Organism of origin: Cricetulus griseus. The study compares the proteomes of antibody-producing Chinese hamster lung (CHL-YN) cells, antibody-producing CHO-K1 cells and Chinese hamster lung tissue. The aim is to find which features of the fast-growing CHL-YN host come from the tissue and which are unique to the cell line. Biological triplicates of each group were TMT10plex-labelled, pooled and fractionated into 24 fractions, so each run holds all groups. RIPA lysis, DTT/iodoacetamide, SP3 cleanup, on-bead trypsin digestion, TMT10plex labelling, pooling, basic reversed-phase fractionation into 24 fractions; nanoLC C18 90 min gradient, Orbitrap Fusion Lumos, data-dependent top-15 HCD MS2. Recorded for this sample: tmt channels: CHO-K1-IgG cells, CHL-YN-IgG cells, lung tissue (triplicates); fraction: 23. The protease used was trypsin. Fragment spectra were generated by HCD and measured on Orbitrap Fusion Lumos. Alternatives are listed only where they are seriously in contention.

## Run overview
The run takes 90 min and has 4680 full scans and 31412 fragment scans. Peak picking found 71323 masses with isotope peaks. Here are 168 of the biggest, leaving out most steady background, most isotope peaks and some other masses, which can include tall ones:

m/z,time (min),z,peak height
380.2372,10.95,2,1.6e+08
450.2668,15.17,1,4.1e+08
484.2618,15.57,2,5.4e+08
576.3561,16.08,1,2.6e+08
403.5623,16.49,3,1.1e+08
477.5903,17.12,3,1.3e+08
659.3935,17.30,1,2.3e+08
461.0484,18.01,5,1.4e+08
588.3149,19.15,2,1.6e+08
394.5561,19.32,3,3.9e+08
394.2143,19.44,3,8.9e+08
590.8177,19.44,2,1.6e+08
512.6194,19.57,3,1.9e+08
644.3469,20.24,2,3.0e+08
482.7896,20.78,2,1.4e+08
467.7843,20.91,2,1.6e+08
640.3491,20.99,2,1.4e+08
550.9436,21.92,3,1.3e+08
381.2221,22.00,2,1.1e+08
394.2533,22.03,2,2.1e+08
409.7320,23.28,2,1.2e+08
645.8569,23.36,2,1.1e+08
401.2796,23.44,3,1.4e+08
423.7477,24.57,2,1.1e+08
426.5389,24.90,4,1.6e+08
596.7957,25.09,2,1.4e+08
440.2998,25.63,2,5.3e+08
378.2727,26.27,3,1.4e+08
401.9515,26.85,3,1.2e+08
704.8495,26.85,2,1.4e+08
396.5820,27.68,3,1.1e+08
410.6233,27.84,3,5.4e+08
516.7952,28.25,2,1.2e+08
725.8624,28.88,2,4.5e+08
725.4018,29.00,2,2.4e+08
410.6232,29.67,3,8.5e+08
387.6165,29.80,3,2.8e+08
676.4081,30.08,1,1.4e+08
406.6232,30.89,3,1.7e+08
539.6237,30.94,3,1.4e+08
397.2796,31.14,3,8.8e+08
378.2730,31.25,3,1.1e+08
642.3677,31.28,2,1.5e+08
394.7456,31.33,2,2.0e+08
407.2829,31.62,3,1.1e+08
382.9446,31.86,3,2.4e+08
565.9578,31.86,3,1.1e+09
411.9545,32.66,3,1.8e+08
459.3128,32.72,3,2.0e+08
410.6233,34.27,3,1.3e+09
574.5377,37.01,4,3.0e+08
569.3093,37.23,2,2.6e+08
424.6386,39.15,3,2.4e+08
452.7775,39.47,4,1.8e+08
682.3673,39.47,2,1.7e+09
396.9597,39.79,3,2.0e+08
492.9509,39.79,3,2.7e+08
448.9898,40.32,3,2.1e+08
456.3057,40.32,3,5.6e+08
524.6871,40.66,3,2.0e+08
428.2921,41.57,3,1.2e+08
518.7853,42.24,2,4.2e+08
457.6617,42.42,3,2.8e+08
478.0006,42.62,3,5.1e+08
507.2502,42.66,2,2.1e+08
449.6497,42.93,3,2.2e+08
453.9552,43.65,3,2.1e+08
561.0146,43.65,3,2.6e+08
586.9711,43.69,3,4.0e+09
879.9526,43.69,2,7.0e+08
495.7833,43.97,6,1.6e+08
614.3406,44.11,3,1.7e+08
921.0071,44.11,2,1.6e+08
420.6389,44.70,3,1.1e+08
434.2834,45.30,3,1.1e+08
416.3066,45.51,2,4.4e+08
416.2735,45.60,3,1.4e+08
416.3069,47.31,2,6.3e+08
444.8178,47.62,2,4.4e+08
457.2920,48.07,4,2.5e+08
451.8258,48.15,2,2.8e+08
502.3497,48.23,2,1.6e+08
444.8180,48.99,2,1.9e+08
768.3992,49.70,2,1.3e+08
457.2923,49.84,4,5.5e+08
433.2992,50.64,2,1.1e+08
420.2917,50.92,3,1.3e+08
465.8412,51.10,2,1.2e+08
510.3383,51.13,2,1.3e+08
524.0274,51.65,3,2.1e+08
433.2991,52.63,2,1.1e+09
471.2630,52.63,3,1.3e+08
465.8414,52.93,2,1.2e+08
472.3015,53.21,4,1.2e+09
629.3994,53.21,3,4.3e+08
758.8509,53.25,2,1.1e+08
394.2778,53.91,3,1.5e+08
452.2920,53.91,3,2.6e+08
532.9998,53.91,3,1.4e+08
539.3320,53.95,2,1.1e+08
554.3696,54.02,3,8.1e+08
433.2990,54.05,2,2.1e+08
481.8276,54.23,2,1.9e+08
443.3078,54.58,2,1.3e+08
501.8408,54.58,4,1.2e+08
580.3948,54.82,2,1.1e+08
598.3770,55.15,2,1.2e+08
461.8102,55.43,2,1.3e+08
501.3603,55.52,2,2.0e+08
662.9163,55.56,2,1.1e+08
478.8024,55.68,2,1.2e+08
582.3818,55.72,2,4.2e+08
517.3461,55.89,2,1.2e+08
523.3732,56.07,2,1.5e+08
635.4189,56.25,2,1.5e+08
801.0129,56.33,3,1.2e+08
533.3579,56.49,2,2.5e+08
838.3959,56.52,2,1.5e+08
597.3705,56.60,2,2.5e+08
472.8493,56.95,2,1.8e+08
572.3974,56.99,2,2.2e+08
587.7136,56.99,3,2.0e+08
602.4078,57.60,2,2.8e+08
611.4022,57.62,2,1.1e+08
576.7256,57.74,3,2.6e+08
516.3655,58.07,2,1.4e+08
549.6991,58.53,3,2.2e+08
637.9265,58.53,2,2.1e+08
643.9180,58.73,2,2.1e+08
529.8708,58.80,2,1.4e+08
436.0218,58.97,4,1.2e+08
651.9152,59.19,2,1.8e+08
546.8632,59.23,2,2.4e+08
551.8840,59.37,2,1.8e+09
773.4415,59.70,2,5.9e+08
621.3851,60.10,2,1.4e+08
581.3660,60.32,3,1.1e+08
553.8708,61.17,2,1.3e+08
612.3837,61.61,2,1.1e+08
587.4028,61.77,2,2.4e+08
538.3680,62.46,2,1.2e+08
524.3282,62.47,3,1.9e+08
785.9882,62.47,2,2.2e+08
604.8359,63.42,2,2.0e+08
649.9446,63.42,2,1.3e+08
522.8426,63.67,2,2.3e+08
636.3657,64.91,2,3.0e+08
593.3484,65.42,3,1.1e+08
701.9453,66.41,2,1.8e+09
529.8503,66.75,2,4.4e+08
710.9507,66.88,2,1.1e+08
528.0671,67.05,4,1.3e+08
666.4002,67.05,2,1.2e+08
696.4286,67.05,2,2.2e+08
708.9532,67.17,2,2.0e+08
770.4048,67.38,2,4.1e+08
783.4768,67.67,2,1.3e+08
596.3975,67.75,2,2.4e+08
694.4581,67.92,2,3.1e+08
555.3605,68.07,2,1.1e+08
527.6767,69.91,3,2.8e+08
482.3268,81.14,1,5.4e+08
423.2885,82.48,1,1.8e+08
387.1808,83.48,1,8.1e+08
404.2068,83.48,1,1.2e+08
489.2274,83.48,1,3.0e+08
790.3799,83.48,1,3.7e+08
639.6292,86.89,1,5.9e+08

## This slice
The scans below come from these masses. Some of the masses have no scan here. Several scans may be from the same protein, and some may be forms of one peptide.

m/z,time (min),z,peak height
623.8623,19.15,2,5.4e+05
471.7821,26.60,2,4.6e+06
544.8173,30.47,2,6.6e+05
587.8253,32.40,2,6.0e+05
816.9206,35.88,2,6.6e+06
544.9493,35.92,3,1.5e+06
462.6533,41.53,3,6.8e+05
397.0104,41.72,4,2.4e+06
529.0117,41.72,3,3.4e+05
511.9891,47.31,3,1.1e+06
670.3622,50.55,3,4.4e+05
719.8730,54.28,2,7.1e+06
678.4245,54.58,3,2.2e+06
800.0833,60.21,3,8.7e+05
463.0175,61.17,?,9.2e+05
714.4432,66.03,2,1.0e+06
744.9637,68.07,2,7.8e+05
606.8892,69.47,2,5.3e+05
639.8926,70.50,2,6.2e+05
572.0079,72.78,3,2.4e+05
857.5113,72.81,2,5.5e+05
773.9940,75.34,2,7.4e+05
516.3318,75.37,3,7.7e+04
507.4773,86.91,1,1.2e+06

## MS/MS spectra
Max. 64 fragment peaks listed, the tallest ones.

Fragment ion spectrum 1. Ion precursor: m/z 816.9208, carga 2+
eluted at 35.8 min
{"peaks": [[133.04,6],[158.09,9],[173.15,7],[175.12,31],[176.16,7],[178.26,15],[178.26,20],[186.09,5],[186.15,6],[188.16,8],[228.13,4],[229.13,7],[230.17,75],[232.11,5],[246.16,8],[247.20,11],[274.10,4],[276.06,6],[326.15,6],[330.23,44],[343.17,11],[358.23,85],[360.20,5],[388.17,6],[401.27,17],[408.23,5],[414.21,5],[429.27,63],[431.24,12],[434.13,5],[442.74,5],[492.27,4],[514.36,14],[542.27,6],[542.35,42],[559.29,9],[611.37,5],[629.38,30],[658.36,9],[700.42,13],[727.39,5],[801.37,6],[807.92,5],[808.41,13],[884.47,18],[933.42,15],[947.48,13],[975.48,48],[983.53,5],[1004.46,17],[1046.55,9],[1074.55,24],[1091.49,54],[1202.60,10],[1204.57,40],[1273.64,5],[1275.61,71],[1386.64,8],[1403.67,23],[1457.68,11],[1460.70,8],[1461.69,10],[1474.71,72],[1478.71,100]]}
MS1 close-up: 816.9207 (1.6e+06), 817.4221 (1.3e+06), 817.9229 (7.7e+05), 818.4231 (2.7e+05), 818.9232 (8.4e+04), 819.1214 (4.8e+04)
Proposed sequence: (+229.16)-QALSADC(+57.02)VQANAR
P(correct): 99%
From: Tyrosine--tRNA ligase (Yars2, A0A8C2MSX7)
Fragment matches: 133.04 [imm(C(cam))], 158.09 [y1-17], 175.12 [y1], 186.09 [int(AN)], 228.13 [int(VQ)], 229.13 [y2-17], 230.17 [tag ion], 246.16 [y2], 274.10 [int(SAD)], 276.06 [int(DC(+57.02))], 330.23 [a1], 343.17 [y3-17], 358.23 [b1], 360.20 [y3], 388.17 [int(C(+57.02)VQ)], 401.27 [a2], 414.21 [y4-17], 429.27 [b2], 431.24 [y4], 434.13 [int(SADC(+57.02))], 514.36 [a3], 542.27 [y5-17], 542.35 [b3], 559.29 [y5], 611.37 [b4-18], 629.38 [b4], 658.36 [y6], 700.42 [b5], 801.37 [y7-17], 807.92 [precursor-18(2+)], 808.41 [precursor-17(2+)], 933.42 [y8], 947.48 [a7], 975.48 [b7], 1004.46 [y9], 1046.55 [a8], 1074.55 [b8], 1091.49 [y10], 1202.60 [b9], 1204.57 [y11], 1273.64 [b10], 1275.61 [y12]

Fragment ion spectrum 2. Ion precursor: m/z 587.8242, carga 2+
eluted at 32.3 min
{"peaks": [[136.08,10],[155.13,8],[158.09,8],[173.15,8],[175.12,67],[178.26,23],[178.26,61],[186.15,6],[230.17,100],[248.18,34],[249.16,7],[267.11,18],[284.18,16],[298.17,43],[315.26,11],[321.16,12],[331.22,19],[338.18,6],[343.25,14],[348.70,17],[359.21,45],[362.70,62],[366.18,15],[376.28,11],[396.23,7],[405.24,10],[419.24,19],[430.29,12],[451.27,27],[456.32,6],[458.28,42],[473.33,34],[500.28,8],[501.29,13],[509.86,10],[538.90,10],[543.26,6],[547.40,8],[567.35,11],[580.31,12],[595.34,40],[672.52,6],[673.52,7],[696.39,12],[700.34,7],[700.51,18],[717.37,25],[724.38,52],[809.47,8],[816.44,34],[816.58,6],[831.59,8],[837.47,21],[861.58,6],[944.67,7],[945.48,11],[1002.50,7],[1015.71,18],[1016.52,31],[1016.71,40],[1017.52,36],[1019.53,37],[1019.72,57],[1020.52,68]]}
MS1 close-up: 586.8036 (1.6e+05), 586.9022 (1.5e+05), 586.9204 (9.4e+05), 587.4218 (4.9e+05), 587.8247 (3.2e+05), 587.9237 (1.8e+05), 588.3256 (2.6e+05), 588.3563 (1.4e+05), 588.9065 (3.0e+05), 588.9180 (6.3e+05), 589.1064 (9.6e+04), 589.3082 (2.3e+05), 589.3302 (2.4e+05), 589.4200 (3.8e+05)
Proposed sequence: (+229.16)-EVHELYR
P(correct): 99%
From: RNA-binding protein RO60 (Ro60, A0A3L7HK29)
Fragment matches: 136.08 [imm(Y)], 158.09 [y1-17], 175.12 [y1], 230.17 [tag ion], 321.16 [y2-17], 331.22 [a1], 338.18 [y2], 359.21 [b1], 362.70 [b4(2+)], 366.18 [int(VHE)], 419.24 [b5(2+)], 430.29 [a2], 451.27 [y3], 458.28 [b2], 543.26 [int(HELY)], 567.35 [a3], 580.31 [y4], 595.34 [b3], 696.39 [a4], 700.34 [y5-17], 717.37 [y5], 724.38 [b4], 809.47 [a5], 816.44 [y6], 837.47 [b5]

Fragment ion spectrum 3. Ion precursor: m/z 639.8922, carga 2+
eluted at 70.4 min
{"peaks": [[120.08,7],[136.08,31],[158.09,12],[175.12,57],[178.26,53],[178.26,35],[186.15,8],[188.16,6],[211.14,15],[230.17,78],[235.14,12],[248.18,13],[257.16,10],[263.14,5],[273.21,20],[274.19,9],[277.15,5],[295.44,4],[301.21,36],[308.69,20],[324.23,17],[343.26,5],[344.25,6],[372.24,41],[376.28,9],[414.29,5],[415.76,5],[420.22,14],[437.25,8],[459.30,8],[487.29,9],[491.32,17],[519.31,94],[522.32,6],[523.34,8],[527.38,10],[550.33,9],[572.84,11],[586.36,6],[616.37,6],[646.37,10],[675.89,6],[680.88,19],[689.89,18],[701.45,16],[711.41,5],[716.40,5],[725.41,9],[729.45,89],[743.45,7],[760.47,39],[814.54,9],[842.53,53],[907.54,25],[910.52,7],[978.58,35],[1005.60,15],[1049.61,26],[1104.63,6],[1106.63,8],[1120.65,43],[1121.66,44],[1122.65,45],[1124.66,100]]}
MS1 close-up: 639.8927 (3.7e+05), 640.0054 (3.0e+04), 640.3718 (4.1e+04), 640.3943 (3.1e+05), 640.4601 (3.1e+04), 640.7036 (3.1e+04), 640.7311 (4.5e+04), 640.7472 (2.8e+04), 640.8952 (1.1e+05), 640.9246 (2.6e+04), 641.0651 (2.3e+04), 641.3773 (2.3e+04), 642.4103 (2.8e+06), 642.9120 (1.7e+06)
Proposed sequence: (+229.16)-AAFPLLYVR
P(correct): 99%
From: eEF1A lysine and N-terminal methyltransferase (Mettl13, G3GZJ7)
Fragment matches: 120.08 [imm(F)], 136.08 [imm(Y)], 158.09 [y1-17], 175.12 [y1], 211.14 [int(PL)], 230.17 [tag ion], 235.14 [int(YV-28)], 257.16 [y2-17], 263.14 [int(YV)], 273.21 [a1], 274.19 [y2], 277.15 [int(LY)], 301.21 [b1], 324.23 [int(PLL)], 344.25 [a2], 372.24 [b2], 420.22 [y3-17], 437.25 [y3], 487.29 [int(PLLY)], 491.32 [a3], 519.31 [b3], 550.33 [y4], 586.36 [int(PLLYV)], 616.37 [b4], 701.45 [a5], 729.45 [b5], 743.45 [y6-17], 760.47 [y6], 814.54 [a6], 842.53 [b6], 907.54 [y7], 978.58 [y8], 1005.60 [b7]

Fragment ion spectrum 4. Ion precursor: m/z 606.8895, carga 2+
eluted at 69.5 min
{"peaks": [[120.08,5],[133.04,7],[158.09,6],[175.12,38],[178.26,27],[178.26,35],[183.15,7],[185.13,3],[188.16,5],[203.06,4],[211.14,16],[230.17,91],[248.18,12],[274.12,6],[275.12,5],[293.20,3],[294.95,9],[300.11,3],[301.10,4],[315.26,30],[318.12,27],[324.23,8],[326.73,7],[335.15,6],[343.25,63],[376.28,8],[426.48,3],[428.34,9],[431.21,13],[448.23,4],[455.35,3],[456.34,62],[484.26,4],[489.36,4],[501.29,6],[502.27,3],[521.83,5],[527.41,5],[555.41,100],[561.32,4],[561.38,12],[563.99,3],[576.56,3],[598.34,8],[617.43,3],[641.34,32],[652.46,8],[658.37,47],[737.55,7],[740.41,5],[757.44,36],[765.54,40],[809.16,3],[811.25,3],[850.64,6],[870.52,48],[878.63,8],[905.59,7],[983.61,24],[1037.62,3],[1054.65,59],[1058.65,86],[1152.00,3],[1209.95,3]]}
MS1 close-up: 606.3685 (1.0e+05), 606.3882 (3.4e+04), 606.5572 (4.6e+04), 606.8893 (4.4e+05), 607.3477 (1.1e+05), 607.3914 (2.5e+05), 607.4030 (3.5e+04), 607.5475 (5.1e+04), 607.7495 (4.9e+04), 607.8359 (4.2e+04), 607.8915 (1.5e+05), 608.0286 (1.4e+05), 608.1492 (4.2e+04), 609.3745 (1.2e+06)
Proposed sequence: (+229.16)-LIVPLLC(+57.02)R
P(correct): 99%
From: S1 RNA-binding domain-containing protein 1 (Srbd1, A0A9J7GYE9)
Fragment matches: 133.04 [imm(C(cam))], 158.09 [y1-17], 175.12 [y1], 183.15 [int(PL-28)], 211.14 [int(PL)], 230.17 [tag ion], 274.12 [int(LC(+57.02))], 315.26 [a1], 318.12 [y2-17], 324.23 [int(PLL)], 335.15 [y2], 343.25 [b1], 428.34 [a2], 431.21 [y3-17], 448.23 [y3], 456.34 [b2], 484.26 [int(PLLC(+57.02))], 527.41 [a3], 555.41 [b3], 561.32 [y4], 641.34 [y5-17], 652.46 [b4], 658.37 [y5], 737.55 [a5], 740.41 [y6-17], 757.44 [y6], 765.54 [b5], 850.64 [a6], 870.52 [y7], 878.63 [b6]

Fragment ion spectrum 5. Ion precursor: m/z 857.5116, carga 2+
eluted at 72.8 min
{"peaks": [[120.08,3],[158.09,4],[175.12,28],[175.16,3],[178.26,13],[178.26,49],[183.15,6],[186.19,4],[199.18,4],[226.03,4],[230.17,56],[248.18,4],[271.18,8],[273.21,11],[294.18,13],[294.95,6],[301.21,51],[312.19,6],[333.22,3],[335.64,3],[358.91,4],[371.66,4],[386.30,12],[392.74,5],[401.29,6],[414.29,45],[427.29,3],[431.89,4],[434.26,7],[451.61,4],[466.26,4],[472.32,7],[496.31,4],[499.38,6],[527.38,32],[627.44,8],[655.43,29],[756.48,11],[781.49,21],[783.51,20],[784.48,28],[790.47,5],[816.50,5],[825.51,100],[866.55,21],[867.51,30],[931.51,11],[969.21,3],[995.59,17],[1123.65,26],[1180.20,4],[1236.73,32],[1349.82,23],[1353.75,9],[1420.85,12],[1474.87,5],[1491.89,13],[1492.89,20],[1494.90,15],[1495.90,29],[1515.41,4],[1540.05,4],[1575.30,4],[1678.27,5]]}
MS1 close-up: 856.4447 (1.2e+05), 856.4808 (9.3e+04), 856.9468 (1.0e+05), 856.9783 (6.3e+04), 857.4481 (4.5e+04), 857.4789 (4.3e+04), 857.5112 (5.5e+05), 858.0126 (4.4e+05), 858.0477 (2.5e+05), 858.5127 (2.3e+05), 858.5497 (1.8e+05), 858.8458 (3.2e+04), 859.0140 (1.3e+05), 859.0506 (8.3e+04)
Proposed sequence: (+229.16)-ALLQEM(+15.99)PLTALLR
P(correct): 99%
From: RNA-binding protein RO60 (Ro60, A0A3L7HK29)
Fragment matches: 158.09 [y1-17], 175.12 [y1], 230.17 [tag ion], 271.18 [y2-17], 273.21 [a1], 294.18 [int(PLT-18)], 301.21 [b1], 312.19 [int(PLT)], 386.30 [a2], 401.29 [y3], 414.29 [b2], 472.32 [y4], 496.31 [int(PLTAL)], 499.38 [a3], 527.38 [b3], 627.44 [a4], 655.43 [b4], 756.48 [a5], 783.51 [y7], 784.48 [b5], 825.51 [precursor-64(2+)], 866.55 [y8-64], 867.51 [b6-64], 931.51 [b6], 995.59 [y9-64], 1123.65 [b8-18], 1236.73 [y11-64], 1349.82 [y12-64]

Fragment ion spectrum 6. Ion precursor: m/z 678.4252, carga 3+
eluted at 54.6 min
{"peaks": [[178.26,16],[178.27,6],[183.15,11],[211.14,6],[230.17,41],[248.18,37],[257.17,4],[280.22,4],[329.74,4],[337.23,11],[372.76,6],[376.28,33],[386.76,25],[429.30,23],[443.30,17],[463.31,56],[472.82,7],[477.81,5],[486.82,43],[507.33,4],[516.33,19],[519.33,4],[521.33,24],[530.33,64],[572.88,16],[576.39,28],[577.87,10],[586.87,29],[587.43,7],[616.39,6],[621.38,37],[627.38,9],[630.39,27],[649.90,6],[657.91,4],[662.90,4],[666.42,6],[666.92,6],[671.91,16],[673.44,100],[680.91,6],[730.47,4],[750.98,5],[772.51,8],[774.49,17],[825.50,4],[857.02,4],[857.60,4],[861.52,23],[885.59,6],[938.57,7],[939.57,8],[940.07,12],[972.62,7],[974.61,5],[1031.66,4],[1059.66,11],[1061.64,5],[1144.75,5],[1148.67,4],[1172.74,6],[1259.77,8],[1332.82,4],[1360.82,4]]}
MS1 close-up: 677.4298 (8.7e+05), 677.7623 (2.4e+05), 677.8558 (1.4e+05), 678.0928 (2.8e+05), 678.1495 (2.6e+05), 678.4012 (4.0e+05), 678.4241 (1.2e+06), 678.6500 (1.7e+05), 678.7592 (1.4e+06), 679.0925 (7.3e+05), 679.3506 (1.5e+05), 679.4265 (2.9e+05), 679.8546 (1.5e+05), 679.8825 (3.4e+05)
Proposed sequence: (+229.16)-K(+229.16)ANLSSLSTPLSK(+229.16)
P(correct): 99%
From: Disabled 2, mitogen-responsive phosphoprotein (Dab2, A0A8C2MQT1)
Fragment matches: 183.15 [int(PL-28)], 211.14 [int(PL)], 230.17 [tag ion], 329.74 [b2(2+)], 337.23 [y4(2+)], 376.28 [y1], 386.76 [b3(2+)], 443.30 [b4(2+)], 463.31 [y2], 477.81 [b5-18(2+)], 486.82 [b5(2+)], 521.33 [b6-18(2+)], 530.33 [b6(2+)], 576.39 [y3], 577.87 [b7-18(2+)], 586.87 [b7(2+)], 587.43 [b1], 621.38 [b8-18(2+)], 630.39 [b8(2+)], 671.91 [b9-18(2+)], 673.44 [y4], 680.91 [b9(2+)], 772.51 [b3], 774.49 [y5], 857.60 [a4], 861.52 [y6], 885.59 [b4], 972.62 [b5], 974.61 [y7], 1031.66 [a6], 1059.66 [b6], 1061.64 [y8], 1144.75 [a7], 1148.67 [y9], 1172.74 [b7], 1259.77 [b8], 1332.82 [a9], 1360.82 [b9]

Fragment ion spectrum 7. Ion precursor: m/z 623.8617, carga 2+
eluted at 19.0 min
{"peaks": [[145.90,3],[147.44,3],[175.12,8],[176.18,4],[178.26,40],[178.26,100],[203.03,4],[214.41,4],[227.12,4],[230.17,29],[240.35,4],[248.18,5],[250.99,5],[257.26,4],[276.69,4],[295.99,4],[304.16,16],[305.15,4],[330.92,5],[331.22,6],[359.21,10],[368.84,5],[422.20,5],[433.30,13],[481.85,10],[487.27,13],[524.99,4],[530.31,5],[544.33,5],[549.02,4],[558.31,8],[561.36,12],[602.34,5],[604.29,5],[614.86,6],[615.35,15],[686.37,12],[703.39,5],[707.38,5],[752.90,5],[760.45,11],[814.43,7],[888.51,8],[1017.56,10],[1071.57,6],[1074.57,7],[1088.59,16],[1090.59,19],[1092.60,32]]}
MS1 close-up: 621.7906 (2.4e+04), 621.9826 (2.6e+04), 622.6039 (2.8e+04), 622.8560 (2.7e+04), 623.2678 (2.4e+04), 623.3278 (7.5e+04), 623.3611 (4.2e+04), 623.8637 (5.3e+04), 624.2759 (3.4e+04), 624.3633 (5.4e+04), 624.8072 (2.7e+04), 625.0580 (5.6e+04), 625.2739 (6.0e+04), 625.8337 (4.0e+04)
Proposed sequence: (+229.16)-EQAQQGK(+229.16)
P(correct): 95%
From: Claspin (Clspn, G3H9V2)
Fragment matches: 230.17 [tag ion], 331.22 [a1], 359.21 [b1], 433.30 [y2], 487.27 [b2], 530.31 [a3], 544.33 [y3-17], 558.31 [b3], 561.36 [y3], 614.86 [precursor-18(2+)], 615.35 [precursor-17(2+)], 686.37 [b4], 760.45 [y5], 814.43 [b5], 888.51 [y6]

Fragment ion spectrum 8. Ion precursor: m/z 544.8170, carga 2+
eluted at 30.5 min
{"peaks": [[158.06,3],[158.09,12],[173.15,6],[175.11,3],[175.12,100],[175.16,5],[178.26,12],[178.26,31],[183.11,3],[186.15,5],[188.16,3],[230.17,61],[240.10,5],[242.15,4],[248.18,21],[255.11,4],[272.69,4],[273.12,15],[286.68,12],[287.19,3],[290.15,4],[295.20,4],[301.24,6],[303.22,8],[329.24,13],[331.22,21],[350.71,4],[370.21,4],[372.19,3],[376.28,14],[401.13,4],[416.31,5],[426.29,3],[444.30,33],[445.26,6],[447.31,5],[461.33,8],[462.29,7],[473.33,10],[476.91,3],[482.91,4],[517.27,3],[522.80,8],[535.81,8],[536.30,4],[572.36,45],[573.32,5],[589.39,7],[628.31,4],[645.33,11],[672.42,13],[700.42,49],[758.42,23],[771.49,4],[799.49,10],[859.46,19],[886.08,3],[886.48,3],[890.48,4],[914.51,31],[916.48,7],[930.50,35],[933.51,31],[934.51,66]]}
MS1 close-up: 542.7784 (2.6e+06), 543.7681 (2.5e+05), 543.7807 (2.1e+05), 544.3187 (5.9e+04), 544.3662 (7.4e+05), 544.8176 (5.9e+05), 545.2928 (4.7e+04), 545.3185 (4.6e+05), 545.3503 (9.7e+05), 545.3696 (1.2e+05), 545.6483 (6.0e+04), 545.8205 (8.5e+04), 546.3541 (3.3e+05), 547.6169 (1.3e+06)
Proposed sequence: (+229.16)-TLQQVDR
P(correct): 99%
From: eEF1A lysine and N-terminal methyltransferase (Mettl13, G3GZJ7)
Fragment matches: 158.09 [y1-17], 175.12 [y1], 230.17 [tag ion], 242.15 [int(LQ)], 273.12 [y2-17], 290.15 [y2], 303.22 [a1], 331.22 [b1], 370.21 [int(LQQ)], 372.19 [y3-17], 416.31 [a2], 426.29 [b2-18], 444.30 [b2], 517.27 [y4], 535.81 [precursor-18(2+)], 536.30 [precursor-17(2+)], 572.36 [b3], 628.31 [y5-17], 645.33 [y5], 672.42 [a4], 700.42 [b4], 758.42 [y6], 771.49 [a5], 799.49 [b5], 914.51 [b6]

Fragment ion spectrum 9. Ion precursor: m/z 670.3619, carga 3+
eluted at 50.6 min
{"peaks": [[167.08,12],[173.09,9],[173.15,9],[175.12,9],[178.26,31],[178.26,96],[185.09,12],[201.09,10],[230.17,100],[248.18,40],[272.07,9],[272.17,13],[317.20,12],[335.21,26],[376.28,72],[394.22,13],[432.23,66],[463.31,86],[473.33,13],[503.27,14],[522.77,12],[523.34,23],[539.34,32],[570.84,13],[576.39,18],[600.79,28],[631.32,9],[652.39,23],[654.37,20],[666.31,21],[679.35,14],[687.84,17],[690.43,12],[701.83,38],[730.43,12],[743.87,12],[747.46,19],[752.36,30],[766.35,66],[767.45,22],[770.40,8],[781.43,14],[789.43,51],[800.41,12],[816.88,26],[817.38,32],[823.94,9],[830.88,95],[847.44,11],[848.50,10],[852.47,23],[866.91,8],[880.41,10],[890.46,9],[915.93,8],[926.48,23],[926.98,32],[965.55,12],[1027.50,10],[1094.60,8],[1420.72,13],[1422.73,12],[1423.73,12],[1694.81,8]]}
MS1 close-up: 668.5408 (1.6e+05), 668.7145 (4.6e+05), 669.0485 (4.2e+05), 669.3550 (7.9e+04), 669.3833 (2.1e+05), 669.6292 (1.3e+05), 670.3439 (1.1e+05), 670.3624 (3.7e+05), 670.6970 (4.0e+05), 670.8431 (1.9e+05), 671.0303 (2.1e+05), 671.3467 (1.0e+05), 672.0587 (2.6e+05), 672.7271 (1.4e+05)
Proposed sequence: (+229.16)-SN(+0.98)AQRQEIAEEFK(+229.16)
P(correct): 99%
From: Annexin (H671_1g1311, A0A061IML2)
Fragment matches: 230.17 [tag ion], 317.20 [b1], 376.28 [y1], 394.22 [b5(2+)], 432.23 [b2], 503.27 [b3], 522.77 [b7(2+)], 523.34 [y2], 631.32 [b4], 652.39 [y3], 679.35 [b10(2+)], 743.87 [b11(2+)], 770.40 [b5-17], 781.43 [y4], 789.43 [y11(2+)], 852.47 [y5], 965.55 [y6], 1027.50 [b7-17], 1094.60 [y7]

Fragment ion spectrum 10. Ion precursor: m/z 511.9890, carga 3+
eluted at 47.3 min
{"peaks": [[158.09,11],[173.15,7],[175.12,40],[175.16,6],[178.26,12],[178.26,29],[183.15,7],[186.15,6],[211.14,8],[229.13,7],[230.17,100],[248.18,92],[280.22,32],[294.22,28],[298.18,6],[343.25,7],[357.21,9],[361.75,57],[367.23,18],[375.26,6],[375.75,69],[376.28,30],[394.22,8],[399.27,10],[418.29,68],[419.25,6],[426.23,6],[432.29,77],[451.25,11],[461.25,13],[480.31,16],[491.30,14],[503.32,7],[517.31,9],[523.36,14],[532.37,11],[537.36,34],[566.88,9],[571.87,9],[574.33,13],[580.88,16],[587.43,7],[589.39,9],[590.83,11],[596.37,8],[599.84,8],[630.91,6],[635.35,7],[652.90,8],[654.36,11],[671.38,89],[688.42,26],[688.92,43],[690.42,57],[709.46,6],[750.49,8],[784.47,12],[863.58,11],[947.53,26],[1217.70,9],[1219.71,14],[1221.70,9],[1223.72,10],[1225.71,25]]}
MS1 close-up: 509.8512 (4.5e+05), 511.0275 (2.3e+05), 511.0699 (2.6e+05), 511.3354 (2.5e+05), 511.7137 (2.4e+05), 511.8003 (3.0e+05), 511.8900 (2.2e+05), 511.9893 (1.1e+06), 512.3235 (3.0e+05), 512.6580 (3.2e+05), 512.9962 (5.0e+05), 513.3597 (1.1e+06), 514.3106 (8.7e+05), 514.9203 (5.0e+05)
Proposed sequence: (+229.16)-K(+229.16)YLPLSQAR
P(correct): 99%
From: Methionine synthase (Mtr, G3HWD4)
Fragment matches: 158.09 [y1-17], 175.12 [y1], 229.13 [y2-17], 230.17 [tag ion], 294.22 [b1(2+)], 298.18 [int(PLS)], 375.75 [b2(2+)], 426.23 [int(PLSQ)], 432.29 [b3(2+)], 461.25 [y4], 537.36 [b5(2+)], 571.87 [b6-18(2+)], 574.33 [y5], 580.88 [b6(2+)], 587.43 [b1], 654.36 [y6-17], 671.38 [y6], 750.49 [b2], 784.47 [y7], 863.58 [b3], 947.53 [y8]

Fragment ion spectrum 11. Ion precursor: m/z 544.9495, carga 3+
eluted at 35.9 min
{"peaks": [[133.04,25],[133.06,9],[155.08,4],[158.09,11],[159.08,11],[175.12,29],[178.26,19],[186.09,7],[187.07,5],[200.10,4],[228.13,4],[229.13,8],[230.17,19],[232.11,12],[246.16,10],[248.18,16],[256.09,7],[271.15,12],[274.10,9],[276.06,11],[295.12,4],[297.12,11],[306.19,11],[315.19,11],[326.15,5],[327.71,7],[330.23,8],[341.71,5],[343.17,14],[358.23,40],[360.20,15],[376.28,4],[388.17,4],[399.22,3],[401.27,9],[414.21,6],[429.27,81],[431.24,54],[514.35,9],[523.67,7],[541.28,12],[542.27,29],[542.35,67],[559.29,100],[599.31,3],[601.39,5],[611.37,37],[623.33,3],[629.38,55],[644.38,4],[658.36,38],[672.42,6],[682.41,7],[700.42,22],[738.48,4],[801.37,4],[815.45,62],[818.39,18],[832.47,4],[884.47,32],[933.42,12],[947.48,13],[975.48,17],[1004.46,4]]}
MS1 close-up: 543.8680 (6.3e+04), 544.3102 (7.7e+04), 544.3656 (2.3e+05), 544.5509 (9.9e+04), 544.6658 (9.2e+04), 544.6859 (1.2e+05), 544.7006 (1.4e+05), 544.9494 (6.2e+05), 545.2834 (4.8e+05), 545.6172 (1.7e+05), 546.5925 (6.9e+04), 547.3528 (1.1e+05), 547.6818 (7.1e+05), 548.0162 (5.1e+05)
Same neutral mass as scan 1, in a different charge state and at about the same time. Shared peaks include that scan's y1, y2, y3, y4, y5, y6, y8 and y9.
Proposed sequence: (+229.16)-QALSADC(+57.02)VQANAR
P(correct): 99%
From: Tyrosine--tRNA ligase (Yars2, A0A8C2MSX7)
Fragment matches: 133.04 [imm(C(cam))], 158.09 [y1-17], 159.08 [int(SA)], 175.12 [y1], 186.09 [int(AN)], 187.07 [int(AD)], 200.10 [int(QA)], 228.13 [int(VQ)], 229.13 [y2-17], 230.17 [tag ion], 246.16 [y2], 256.09 [int(SAD-18)], 274.10 [int(SAD)], 276.06 [int(DC(+57.02))], 330.23 [a1], 343.17 [y3-17], 358.23 [b1], 360.20 [y3], 388.17 [int(C(+57.02)VQ)], 401.27 [a2], 414.21 [y4-17], 429.27 [b2], 431.24 [y4], 514.35 [a3], 542.27 [y5-17], 542.35 [b3], 559.29 [y5], 601.39 [a4], 611.37 [b4-18], 629.38 [b4], 658.36 [y6], 672.42 [a5], 682.41 [b5-18], 700.42 [b5], 801.37 [y7-17], 815.45 [b6], 818.39 [y7], 933.42 [y8], 947.48 [a7], 975.48 [b7], 1004.46 [y9]

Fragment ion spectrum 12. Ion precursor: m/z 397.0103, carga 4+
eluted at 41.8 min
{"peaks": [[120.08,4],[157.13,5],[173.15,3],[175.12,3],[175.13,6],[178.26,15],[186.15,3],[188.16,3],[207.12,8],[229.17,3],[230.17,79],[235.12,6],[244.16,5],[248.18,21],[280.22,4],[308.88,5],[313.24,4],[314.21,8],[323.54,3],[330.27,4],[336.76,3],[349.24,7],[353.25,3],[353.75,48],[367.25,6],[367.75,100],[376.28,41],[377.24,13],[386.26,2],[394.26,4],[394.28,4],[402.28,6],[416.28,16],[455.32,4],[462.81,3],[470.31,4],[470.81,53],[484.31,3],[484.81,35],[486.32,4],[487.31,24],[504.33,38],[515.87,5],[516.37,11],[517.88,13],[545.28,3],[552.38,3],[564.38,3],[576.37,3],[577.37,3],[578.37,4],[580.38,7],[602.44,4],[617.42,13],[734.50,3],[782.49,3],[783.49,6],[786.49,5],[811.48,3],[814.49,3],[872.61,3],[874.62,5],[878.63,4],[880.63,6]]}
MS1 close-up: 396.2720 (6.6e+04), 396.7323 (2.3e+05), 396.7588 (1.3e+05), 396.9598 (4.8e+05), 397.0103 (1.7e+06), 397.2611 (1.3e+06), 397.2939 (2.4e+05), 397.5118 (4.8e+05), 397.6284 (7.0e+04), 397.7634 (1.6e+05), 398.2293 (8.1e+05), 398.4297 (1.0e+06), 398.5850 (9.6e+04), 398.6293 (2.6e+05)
Proposed sequence: (+229.16)-FK(+229.16)PHLQK(+229.16)
P(correct): 90%
From: Tumor necrosis factor alpha-induced protein 8 (Tnfaip8, A0A3L7I6D8)
Fragment matches: 120.08 [imm(F)], 207.12 [int(PH-28)], 230.17 [tag ion], 235.12 [int(PH)], 244.16 [y2-17(2+)], 323.54 [b4(3+)], 349.24 [a1], 367.75 [b2(2+)], 376.28 [y1], 377.24 [b1], 416.28 [b3(2+)], 455.32 [int(K(+229.16)P)], 484.81 [b4(2+)], 486.32 [y2-18], 487.31 [y2-17], 504.33 [y2], 617.42 [y3], 734.50 [b2]

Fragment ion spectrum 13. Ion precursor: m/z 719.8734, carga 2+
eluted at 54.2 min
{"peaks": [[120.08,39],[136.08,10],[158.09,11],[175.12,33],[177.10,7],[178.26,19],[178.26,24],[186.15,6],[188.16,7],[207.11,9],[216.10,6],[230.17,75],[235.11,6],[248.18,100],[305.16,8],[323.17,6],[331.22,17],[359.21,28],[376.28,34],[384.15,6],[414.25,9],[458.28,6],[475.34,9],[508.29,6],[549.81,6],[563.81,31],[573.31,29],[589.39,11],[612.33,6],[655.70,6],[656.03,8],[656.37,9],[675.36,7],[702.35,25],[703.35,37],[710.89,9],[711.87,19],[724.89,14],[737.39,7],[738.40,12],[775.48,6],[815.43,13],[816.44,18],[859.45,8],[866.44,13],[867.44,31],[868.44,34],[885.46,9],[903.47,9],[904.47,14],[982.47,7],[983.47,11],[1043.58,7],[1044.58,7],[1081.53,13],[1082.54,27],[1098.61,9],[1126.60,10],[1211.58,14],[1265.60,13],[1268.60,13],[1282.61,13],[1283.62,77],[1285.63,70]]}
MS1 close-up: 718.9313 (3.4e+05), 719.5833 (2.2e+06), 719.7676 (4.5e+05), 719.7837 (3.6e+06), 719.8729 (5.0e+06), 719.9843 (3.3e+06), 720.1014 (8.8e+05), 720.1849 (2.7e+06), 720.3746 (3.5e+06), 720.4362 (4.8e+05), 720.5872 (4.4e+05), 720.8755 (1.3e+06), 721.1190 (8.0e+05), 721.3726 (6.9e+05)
Proposed sequence: (+229.16)-EVDELSQSFR
P(correct): 99%
From: Niban apoptosis regulator 1 (Niban1, G3H9S0)
Fragment matches: 120.08 [imm(F)], 158.09 [y1-17], 175.12 [y1], 230.17 [tag ion], 305.16 [y2-17], 331.22 [a1], 359.21 [b1], 458.28 [b2], 573.31 [b3], 702.35 [b4], 737.39 [y6], 815.43 [b5], 866.44 [y7]

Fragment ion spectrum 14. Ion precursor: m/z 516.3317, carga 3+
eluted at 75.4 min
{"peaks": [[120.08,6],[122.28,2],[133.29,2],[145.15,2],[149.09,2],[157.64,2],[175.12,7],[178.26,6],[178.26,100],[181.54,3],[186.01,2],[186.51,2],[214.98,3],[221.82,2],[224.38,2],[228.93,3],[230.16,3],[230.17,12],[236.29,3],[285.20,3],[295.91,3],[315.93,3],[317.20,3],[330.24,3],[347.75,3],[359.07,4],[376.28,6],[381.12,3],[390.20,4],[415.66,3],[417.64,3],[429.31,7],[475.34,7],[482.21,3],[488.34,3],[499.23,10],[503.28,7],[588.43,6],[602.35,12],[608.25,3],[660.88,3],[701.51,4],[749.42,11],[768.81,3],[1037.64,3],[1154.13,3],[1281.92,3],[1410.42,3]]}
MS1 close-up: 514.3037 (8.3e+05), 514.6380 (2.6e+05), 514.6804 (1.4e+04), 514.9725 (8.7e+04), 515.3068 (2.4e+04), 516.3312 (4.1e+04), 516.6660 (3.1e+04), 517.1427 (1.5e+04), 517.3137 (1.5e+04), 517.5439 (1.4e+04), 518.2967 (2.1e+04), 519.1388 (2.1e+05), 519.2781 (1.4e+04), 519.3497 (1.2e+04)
Proposed sequence: (+229.16)-C(+57.02)LVFPLIVK(+229.16)
P(correct): 99%
From: Mitochondrial inner membrane protein OXA1L (Oxa1l, G3HRC8)
Fragment matches: 120.08 [imm(F)], 230.17 [tag ion], 376.28 [y1], 390.20 [b1], 475.34 [y2], 503.28 [b2], 588.43 [y3], 602.35 [b3], 701.51 [y4], 749.42 [b4]

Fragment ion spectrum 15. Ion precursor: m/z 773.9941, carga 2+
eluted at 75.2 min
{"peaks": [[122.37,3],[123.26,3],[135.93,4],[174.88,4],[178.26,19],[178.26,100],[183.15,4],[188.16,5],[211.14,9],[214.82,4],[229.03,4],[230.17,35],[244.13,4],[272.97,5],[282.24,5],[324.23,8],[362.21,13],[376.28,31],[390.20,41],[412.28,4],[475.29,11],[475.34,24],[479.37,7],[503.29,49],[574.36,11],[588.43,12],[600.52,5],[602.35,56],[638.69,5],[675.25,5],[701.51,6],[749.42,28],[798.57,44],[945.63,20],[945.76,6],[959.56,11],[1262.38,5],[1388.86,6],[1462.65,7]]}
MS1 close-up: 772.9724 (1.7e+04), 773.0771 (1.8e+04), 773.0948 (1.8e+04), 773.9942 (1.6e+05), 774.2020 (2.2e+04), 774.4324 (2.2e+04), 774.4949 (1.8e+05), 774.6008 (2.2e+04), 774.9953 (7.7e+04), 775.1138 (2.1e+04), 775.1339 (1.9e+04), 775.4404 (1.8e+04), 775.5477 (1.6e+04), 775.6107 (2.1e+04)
The same neutral mass as scan 14, in a different charge state and at about the same time. Shared peaks include that scan's b1, b2, b3, b4, y1, y2, y3 and y4.
Proposed sequence: (+229.16)-C(+57.02)LVFPLIVK(+229.16)
P(correct): 99%
From: Mitochondrial inner membrane protein OXA1L (Oxa1l, G3HRC8)
Fragment matches: 183.15 [int(PL-28)], 211.14 [int(PL)], 230.17 [tag ion], 324.23 [int(PLI)], 362.21 [a1], 376.28 [y1], 390.20 [b1], 475.29 [a2], 475.34 [y2], 503.29 [b2], 574.36 [a3], 588.43 [y3], 602.35 [b3], 701.51 [y4], 749.42 [b4], 798.57 [y5], 945.63 [y6], 959.56 [b6]

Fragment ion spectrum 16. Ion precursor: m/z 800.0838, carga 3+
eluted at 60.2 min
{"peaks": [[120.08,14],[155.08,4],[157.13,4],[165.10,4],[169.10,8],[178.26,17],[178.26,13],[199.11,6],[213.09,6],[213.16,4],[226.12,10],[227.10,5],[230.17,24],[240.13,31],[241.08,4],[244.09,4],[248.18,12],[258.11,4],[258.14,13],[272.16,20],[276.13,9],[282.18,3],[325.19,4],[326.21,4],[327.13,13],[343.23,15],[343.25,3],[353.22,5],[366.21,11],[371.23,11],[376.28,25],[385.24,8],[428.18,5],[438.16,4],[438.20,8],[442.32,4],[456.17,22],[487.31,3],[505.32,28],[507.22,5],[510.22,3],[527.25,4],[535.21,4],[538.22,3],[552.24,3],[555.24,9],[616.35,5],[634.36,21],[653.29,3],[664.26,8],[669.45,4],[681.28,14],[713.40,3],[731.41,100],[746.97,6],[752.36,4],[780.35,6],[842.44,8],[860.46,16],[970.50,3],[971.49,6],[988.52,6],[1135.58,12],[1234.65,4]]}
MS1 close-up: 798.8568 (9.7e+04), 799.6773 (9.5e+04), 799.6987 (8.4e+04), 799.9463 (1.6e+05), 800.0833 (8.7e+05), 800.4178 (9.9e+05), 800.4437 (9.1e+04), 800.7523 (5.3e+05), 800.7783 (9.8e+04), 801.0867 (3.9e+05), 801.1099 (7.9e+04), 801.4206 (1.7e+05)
Proposed sequence: VSAILPGAPDNEVFQEPEEK(+229.16)
P(correct): 99%
From: Niban apoptosis regulator 1 (Niban1, G3H9S0)
Fragment matches: 120.08 [imm(F)], 155.08 [int(PG)], 169.10 [b2-18], 199.11 [int(EP-28)], 213.09 [int(PD)], 226.12 [int(PGA)], 227.10 [int(EP)], 230.17 [tag ion], 240.13 [b3-18], 244.09 [int(NE)], 258.11 [int(QE)], 258.14 [b3], 272.16 [int(SAI)], 276.13 [int(FQ)], 327.13 [int(PDN)], 343.23 [a4], 353.22 [b4-18], 366.21 [y4(2+)], 371.23 [b4], 376.28 [y1], 385.24 [int(SAIL)], 438.20 [int(PGAPD)], 456.17 [int(PDNE)], 487.31 [y2-18], 505.32 [y2], 552.24 [int(PGAPDN)], 555.24 [int(PDNEV)], 616.35 [y3-18], 634.36 [y3], 713.40 [y4-18], 731.41 [y4], 842.44 [y5-18], 860.46 [y5], 970.50 [y6-18], 971.49 [y6-17], 988.52 [y6], 1135.58 [y7], 1234.65 [y8]

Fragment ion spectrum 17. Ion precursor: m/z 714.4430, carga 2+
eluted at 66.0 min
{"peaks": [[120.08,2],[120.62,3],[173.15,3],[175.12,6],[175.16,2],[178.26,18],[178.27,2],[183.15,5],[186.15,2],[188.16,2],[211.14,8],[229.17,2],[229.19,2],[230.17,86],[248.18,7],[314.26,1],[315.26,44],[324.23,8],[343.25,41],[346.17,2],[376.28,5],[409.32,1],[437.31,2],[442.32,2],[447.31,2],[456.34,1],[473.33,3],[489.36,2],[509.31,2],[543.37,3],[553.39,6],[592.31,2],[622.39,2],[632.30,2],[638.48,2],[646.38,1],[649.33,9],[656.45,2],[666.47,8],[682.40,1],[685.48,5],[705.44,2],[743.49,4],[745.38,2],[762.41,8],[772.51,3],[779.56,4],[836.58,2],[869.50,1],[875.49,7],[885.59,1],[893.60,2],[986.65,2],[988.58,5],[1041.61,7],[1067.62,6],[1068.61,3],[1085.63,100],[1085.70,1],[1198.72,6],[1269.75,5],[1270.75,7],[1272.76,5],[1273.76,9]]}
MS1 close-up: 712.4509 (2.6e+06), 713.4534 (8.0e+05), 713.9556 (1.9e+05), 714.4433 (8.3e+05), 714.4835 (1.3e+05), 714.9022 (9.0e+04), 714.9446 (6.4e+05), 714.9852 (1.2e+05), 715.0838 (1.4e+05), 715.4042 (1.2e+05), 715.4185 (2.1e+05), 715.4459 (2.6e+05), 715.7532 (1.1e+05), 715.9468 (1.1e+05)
Proposed sequence: (+229.16)-IPLLIGGATTSR
P(correct): 99%
From: Methionine synthase (Mtr, G3HWD4)
Fragment matches: 175.12 [y1], 183.15 [int(PL-28)], 211.14 [int(PL)], 230.17 [tag ion], 315.26 [a1], 324.23 [int(PLL)], 343.25 [b1], 346.17 [y3-17], 437.31 [int(PLLI)], 553.39 [b3], 592.31 [y6], 632.30 [y7-17], 638.48 [a4], 649.33 [y7], 666.47 [b4], 705.44 [precursor-18(2+)], 745.38 [y8-17], 762.41 [y8], 779.56 [b5], 836.58 [b6], 875.49 [y9], 893.60 [b7], 988.58 [y10], 1067.62 [y11-18], 1068.61 [y11-17], 1085.63 [y11]

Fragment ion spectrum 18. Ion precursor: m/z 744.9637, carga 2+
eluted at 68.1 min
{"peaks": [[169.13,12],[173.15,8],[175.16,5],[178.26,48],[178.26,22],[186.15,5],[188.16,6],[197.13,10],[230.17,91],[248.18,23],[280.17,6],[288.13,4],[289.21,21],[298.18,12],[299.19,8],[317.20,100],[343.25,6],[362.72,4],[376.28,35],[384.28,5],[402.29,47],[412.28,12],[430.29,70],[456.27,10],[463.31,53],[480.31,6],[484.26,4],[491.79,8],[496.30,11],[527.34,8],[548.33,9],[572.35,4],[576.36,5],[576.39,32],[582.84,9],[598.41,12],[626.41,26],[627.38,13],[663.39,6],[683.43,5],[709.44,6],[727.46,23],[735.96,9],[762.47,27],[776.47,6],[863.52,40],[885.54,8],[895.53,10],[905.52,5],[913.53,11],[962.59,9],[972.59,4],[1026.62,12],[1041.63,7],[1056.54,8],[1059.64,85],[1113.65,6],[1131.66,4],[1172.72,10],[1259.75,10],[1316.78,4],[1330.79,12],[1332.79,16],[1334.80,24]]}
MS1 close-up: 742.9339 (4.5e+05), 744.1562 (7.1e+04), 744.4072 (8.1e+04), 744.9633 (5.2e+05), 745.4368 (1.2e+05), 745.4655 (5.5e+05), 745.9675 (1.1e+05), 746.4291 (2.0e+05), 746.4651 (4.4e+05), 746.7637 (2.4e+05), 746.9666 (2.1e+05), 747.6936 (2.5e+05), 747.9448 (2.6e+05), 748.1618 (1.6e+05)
Proposed sequence: (+229.16)-SLPVTWLSK(+229.16)
P(correct): 99%
From: Transcription termination factor 2 (Ttf2, A0A8C2LKP0)
Fragment matches: 169.13 [int(PV-28)], 197.13 [int(PV)], 230.17 [tag ion], 280.17 [int(PVT-18)], 288.13 [int(TW)], 289.21 [a1], 298.18 [int(PVT)], 317.20 [b1], 376.28 [y1], 402.29 [a2], 412.28 [b2-18], 430.29 [b2], 463.31 [y2], 484.26 [int(PVTW)], 527.34 [b3], 576.39 [y3], 598.41 [a4], 626.41 [b4], 709.44 [b5-18], 727.46 [b5], 735.96 [precursor-18(2+)], 762.47 [y4], 863.52 [y5], 885.54 [a6], 895.53 [b6-18], 913.53 [b6], 962.59 [y6], 1026.62 [b7], 1041.63 [y7-18], 1059.64 [y7], 1113.65 [b8], 1172.72 [y8]

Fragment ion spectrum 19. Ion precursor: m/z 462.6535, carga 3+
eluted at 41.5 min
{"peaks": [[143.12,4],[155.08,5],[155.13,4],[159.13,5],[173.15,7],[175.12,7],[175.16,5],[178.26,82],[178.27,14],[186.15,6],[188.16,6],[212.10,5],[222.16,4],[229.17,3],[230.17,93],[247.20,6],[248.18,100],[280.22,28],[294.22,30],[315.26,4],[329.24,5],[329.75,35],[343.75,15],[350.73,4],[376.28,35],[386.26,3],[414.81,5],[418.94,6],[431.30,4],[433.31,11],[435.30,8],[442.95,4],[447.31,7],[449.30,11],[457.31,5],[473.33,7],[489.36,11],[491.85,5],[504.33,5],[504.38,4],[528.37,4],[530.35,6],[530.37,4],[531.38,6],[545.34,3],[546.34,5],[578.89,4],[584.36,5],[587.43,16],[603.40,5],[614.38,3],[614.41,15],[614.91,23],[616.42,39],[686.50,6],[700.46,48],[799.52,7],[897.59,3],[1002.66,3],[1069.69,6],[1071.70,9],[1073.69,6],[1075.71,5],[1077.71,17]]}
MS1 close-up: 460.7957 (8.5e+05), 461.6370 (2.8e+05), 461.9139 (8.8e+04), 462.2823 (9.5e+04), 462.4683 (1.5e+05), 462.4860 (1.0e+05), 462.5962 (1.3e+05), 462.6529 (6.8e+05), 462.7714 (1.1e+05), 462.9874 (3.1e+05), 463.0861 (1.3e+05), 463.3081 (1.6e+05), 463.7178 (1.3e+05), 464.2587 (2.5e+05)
Proposed sequence: (+229.16)-VK(+229.16)GLGPK(+229.16)
P(correct): 55%
Not ruled out: other, 45%
From: S1 RNA-binding domain-containing protein 1 (Srbd1, A0A9J7GYE9), if the peptide is right
Fragment matches: 230.17 [tag ion], 329.24 [b1], 343.75 [b2(2+)], 350.73 [y5(2+)], 376.28 [y1], 457.31 [b5(2+)], 473.33 [y2], 530.35 [y3], 686.50 [b2], 700.46 [y5]

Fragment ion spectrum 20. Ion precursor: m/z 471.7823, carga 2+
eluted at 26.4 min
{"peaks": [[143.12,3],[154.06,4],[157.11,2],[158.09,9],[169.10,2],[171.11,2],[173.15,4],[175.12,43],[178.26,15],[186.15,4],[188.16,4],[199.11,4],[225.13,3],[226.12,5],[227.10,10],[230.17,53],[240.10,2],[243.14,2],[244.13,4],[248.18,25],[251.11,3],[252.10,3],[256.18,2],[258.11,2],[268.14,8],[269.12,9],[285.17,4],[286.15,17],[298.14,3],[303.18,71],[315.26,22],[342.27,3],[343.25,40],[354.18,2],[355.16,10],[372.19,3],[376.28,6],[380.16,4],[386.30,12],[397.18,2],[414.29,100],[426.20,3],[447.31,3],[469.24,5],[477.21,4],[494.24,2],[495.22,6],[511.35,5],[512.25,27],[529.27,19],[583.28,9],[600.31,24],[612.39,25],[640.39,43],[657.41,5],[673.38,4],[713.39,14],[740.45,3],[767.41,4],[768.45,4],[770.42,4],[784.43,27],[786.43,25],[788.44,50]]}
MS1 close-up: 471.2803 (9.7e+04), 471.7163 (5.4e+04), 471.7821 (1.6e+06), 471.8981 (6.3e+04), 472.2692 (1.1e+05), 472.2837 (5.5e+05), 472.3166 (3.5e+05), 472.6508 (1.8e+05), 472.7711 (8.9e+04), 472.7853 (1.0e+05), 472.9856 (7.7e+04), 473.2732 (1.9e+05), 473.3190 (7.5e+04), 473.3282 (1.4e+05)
Proposed sequence: (+229.16)-LAPEGAR
P(correct): 60%
Not ruled out: other, 40%
Fragment matches: 157.11 [y1-18], 158.09 [y1-17], 169.10 [int(AP)], 175.12 [y1], 199.11 [int(PE-28)], 227.10 [int(PE)], 230.17 [tag ion], 240.10 [int(EGA-18)], 258.11 [int(EGA)], 285.17 [y3-18], 286.15 [y3-17], 298.14 [int(APE)], 303.18 [y3], 315.26 [a1], 343.25 [b1], 355.16 [int(APEG)], 386.30 [a2], 414.29 [b2], 511.35 [b3], 512.25 [y5-17], 529.27 [y5], 583.28 [y6-17], 600.31 [y6], 612.39 [a4], 640.39 [b4], 740.45 [a6], 768.45 [b6]

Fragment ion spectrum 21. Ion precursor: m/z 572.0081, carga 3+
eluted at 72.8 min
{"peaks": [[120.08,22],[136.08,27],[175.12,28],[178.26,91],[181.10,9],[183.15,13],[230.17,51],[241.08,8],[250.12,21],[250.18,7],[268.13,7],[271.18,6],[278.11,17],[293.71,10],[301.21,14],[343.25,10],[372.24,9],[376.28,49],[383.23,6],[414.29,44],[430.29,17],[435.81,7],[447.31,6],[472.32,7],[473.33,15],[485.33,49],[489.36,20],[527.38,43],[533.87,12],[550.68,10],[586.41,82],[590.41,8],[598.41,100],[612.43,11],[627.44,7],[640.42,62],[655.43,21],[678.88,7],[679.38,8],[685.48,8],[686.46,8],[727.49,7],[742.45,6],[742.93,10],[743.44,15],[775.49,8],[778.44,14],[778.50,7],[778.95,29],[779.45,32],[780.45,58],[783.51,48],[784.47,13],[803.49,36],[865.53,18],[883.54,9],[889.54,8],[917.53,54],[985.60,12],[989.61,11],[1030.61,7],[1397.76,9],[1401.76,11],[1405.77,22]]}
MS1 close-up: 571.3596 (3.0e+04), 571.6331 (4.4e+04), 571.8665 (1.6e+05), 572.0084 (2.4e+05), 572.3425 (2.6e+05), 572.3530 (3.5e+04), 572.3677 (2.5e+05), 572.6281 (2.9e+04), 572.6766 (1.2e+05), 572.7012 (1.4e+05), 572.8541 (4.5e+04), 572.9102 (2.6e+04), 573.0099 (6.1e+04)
The same neutral mass as scan 5, at another charge and at about the same time. Recurring here: scan 5's b1, b2, b3, b4, b5, y1, y4 and y7.
Proposed sequence: (+229.16)-ALLQEM(+15.99)PLTALLR
P(correct): 99%
From: RNA-binding protein RO60 (Ro60, A0A3L7HK29)
Fragment matches: 175.12 [y1], 230.17 [tag ion], 271.18 [y2-17], 301.21 [b1], 414.29 [b2], 472.32 [y4], 527.38 [b3], 550.68 [precursor-64(3+)], 627.44 [a4], 655.43 [b4], 686.46 [y6], 783.51 [y7], 784.47 [b5]

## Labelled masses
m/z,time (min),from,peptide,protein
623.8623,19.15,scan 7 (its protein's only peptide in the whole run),(+229.16)-EQAQQGK(+229.16),Clspn (rests on one peptide)
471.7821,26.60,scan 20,(+229.16)-LAPEGAR (uncertain),-
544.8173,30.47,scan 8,(+229.16)-TLQQVDR,Mettl13
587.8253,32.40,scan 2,(+229.16)-EVHELYR,Ro60
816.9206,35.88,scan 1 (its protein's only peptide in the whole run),(+229.16)-QALSADC(+57.02)VQANAR,Yars2 (rests on one peptide)
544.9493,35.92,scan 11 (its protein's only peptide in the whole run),(+229.16)-QALSADC(+57.02)VQANAR,Yars2 (rests on one peptide)
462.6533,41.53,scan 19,(+229.16)-VK(+229.16)GLGPK(+229.16) (uncertain),"Srbd1, if the peptide is right"
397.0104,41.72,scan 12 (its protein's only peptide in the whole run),(+229.16)-FK(+229.16)PHLQK(+229.16),Tnfaip8 (rests on one peptide)
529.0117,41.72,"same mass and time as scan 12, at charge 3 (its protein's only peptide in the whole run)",(+229.16)-FK(+229.16)PHLQK(+229.16),Tnfaip8 (rests on one peptide)
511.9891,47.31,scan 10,(+229.16)-K(+229.16)YLPLSQAR,Mtr
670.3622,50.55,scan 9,(+229.16)-SN(+0.98)AQRQEIAEEFK(+229.16),Annexin (A0A061IML2)
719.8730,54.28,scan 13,(+229.16)-EVDELSQSFR,Niban1
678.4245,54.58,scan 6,(+229.16)-K(+229.16)ANLSSLSTPLSK(+229.16),Dab2
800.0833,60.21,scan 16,VSAILPGAPDNEVFQEPEEK(+229.16),Niban1
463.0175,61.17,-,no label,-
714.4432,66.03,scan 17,(+229.16)-IPLLIGGATTSR,Mtr
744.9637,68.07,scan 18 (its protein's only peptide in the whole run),(+229.16)-SLPVTWLSK(+229.16),Ttf2 (rests on one peptide)
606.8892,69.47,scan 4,(+229.16)-LIVPLLC(+57.02)R,Srbd1
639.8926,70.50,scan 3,(+229.16)-AAFPLLYVR,Mettl13
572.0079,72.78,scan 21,(+229.16)-ALLQEM(+15.99)PLTALLR,Ro60
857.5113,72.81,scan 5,(+229.16)-ALLQEM(+15.99)PLTALLR,Ro60
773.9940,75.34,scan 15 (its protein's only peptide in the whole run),(+229.16)-C(+57.02)LVFPLIVK(+229.16),Oxa1l (rests on one peptide)
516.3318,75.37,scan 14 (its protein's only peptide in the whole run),(+229.16)-C(+57.02)LVFPLIVK(+229.16),Oxa1l (rests on one peptide)
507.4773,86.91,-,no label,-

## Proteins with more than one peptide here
- Scans 2, 5 and 21: 2 peptides of RNA-binding protein RO60 (Ro60, A0A3L7HK29). These scans cover residues 208-214 and 271-283 of its 538 residues.
- Scans 3 and 8: 2 peptides of eEF1A lysine and N-terminal methyltransferase (Mettl13, G3GZJ7). These scans cover residues 135-141 and 632-640 of its 699 residues.
- Scans 10 and 17: 2 peptides of Methionine synthase (Mtr, G3HWD4). These scans cover residues 842-853 and 916-924 of its 1253 residues.
- Scans 13 and 16: 2 peptides of Niban apoptosis regulator 1 (Niban1, G3H9S0). These scans cover residues 371-380 and 600-619 of its 930 residues.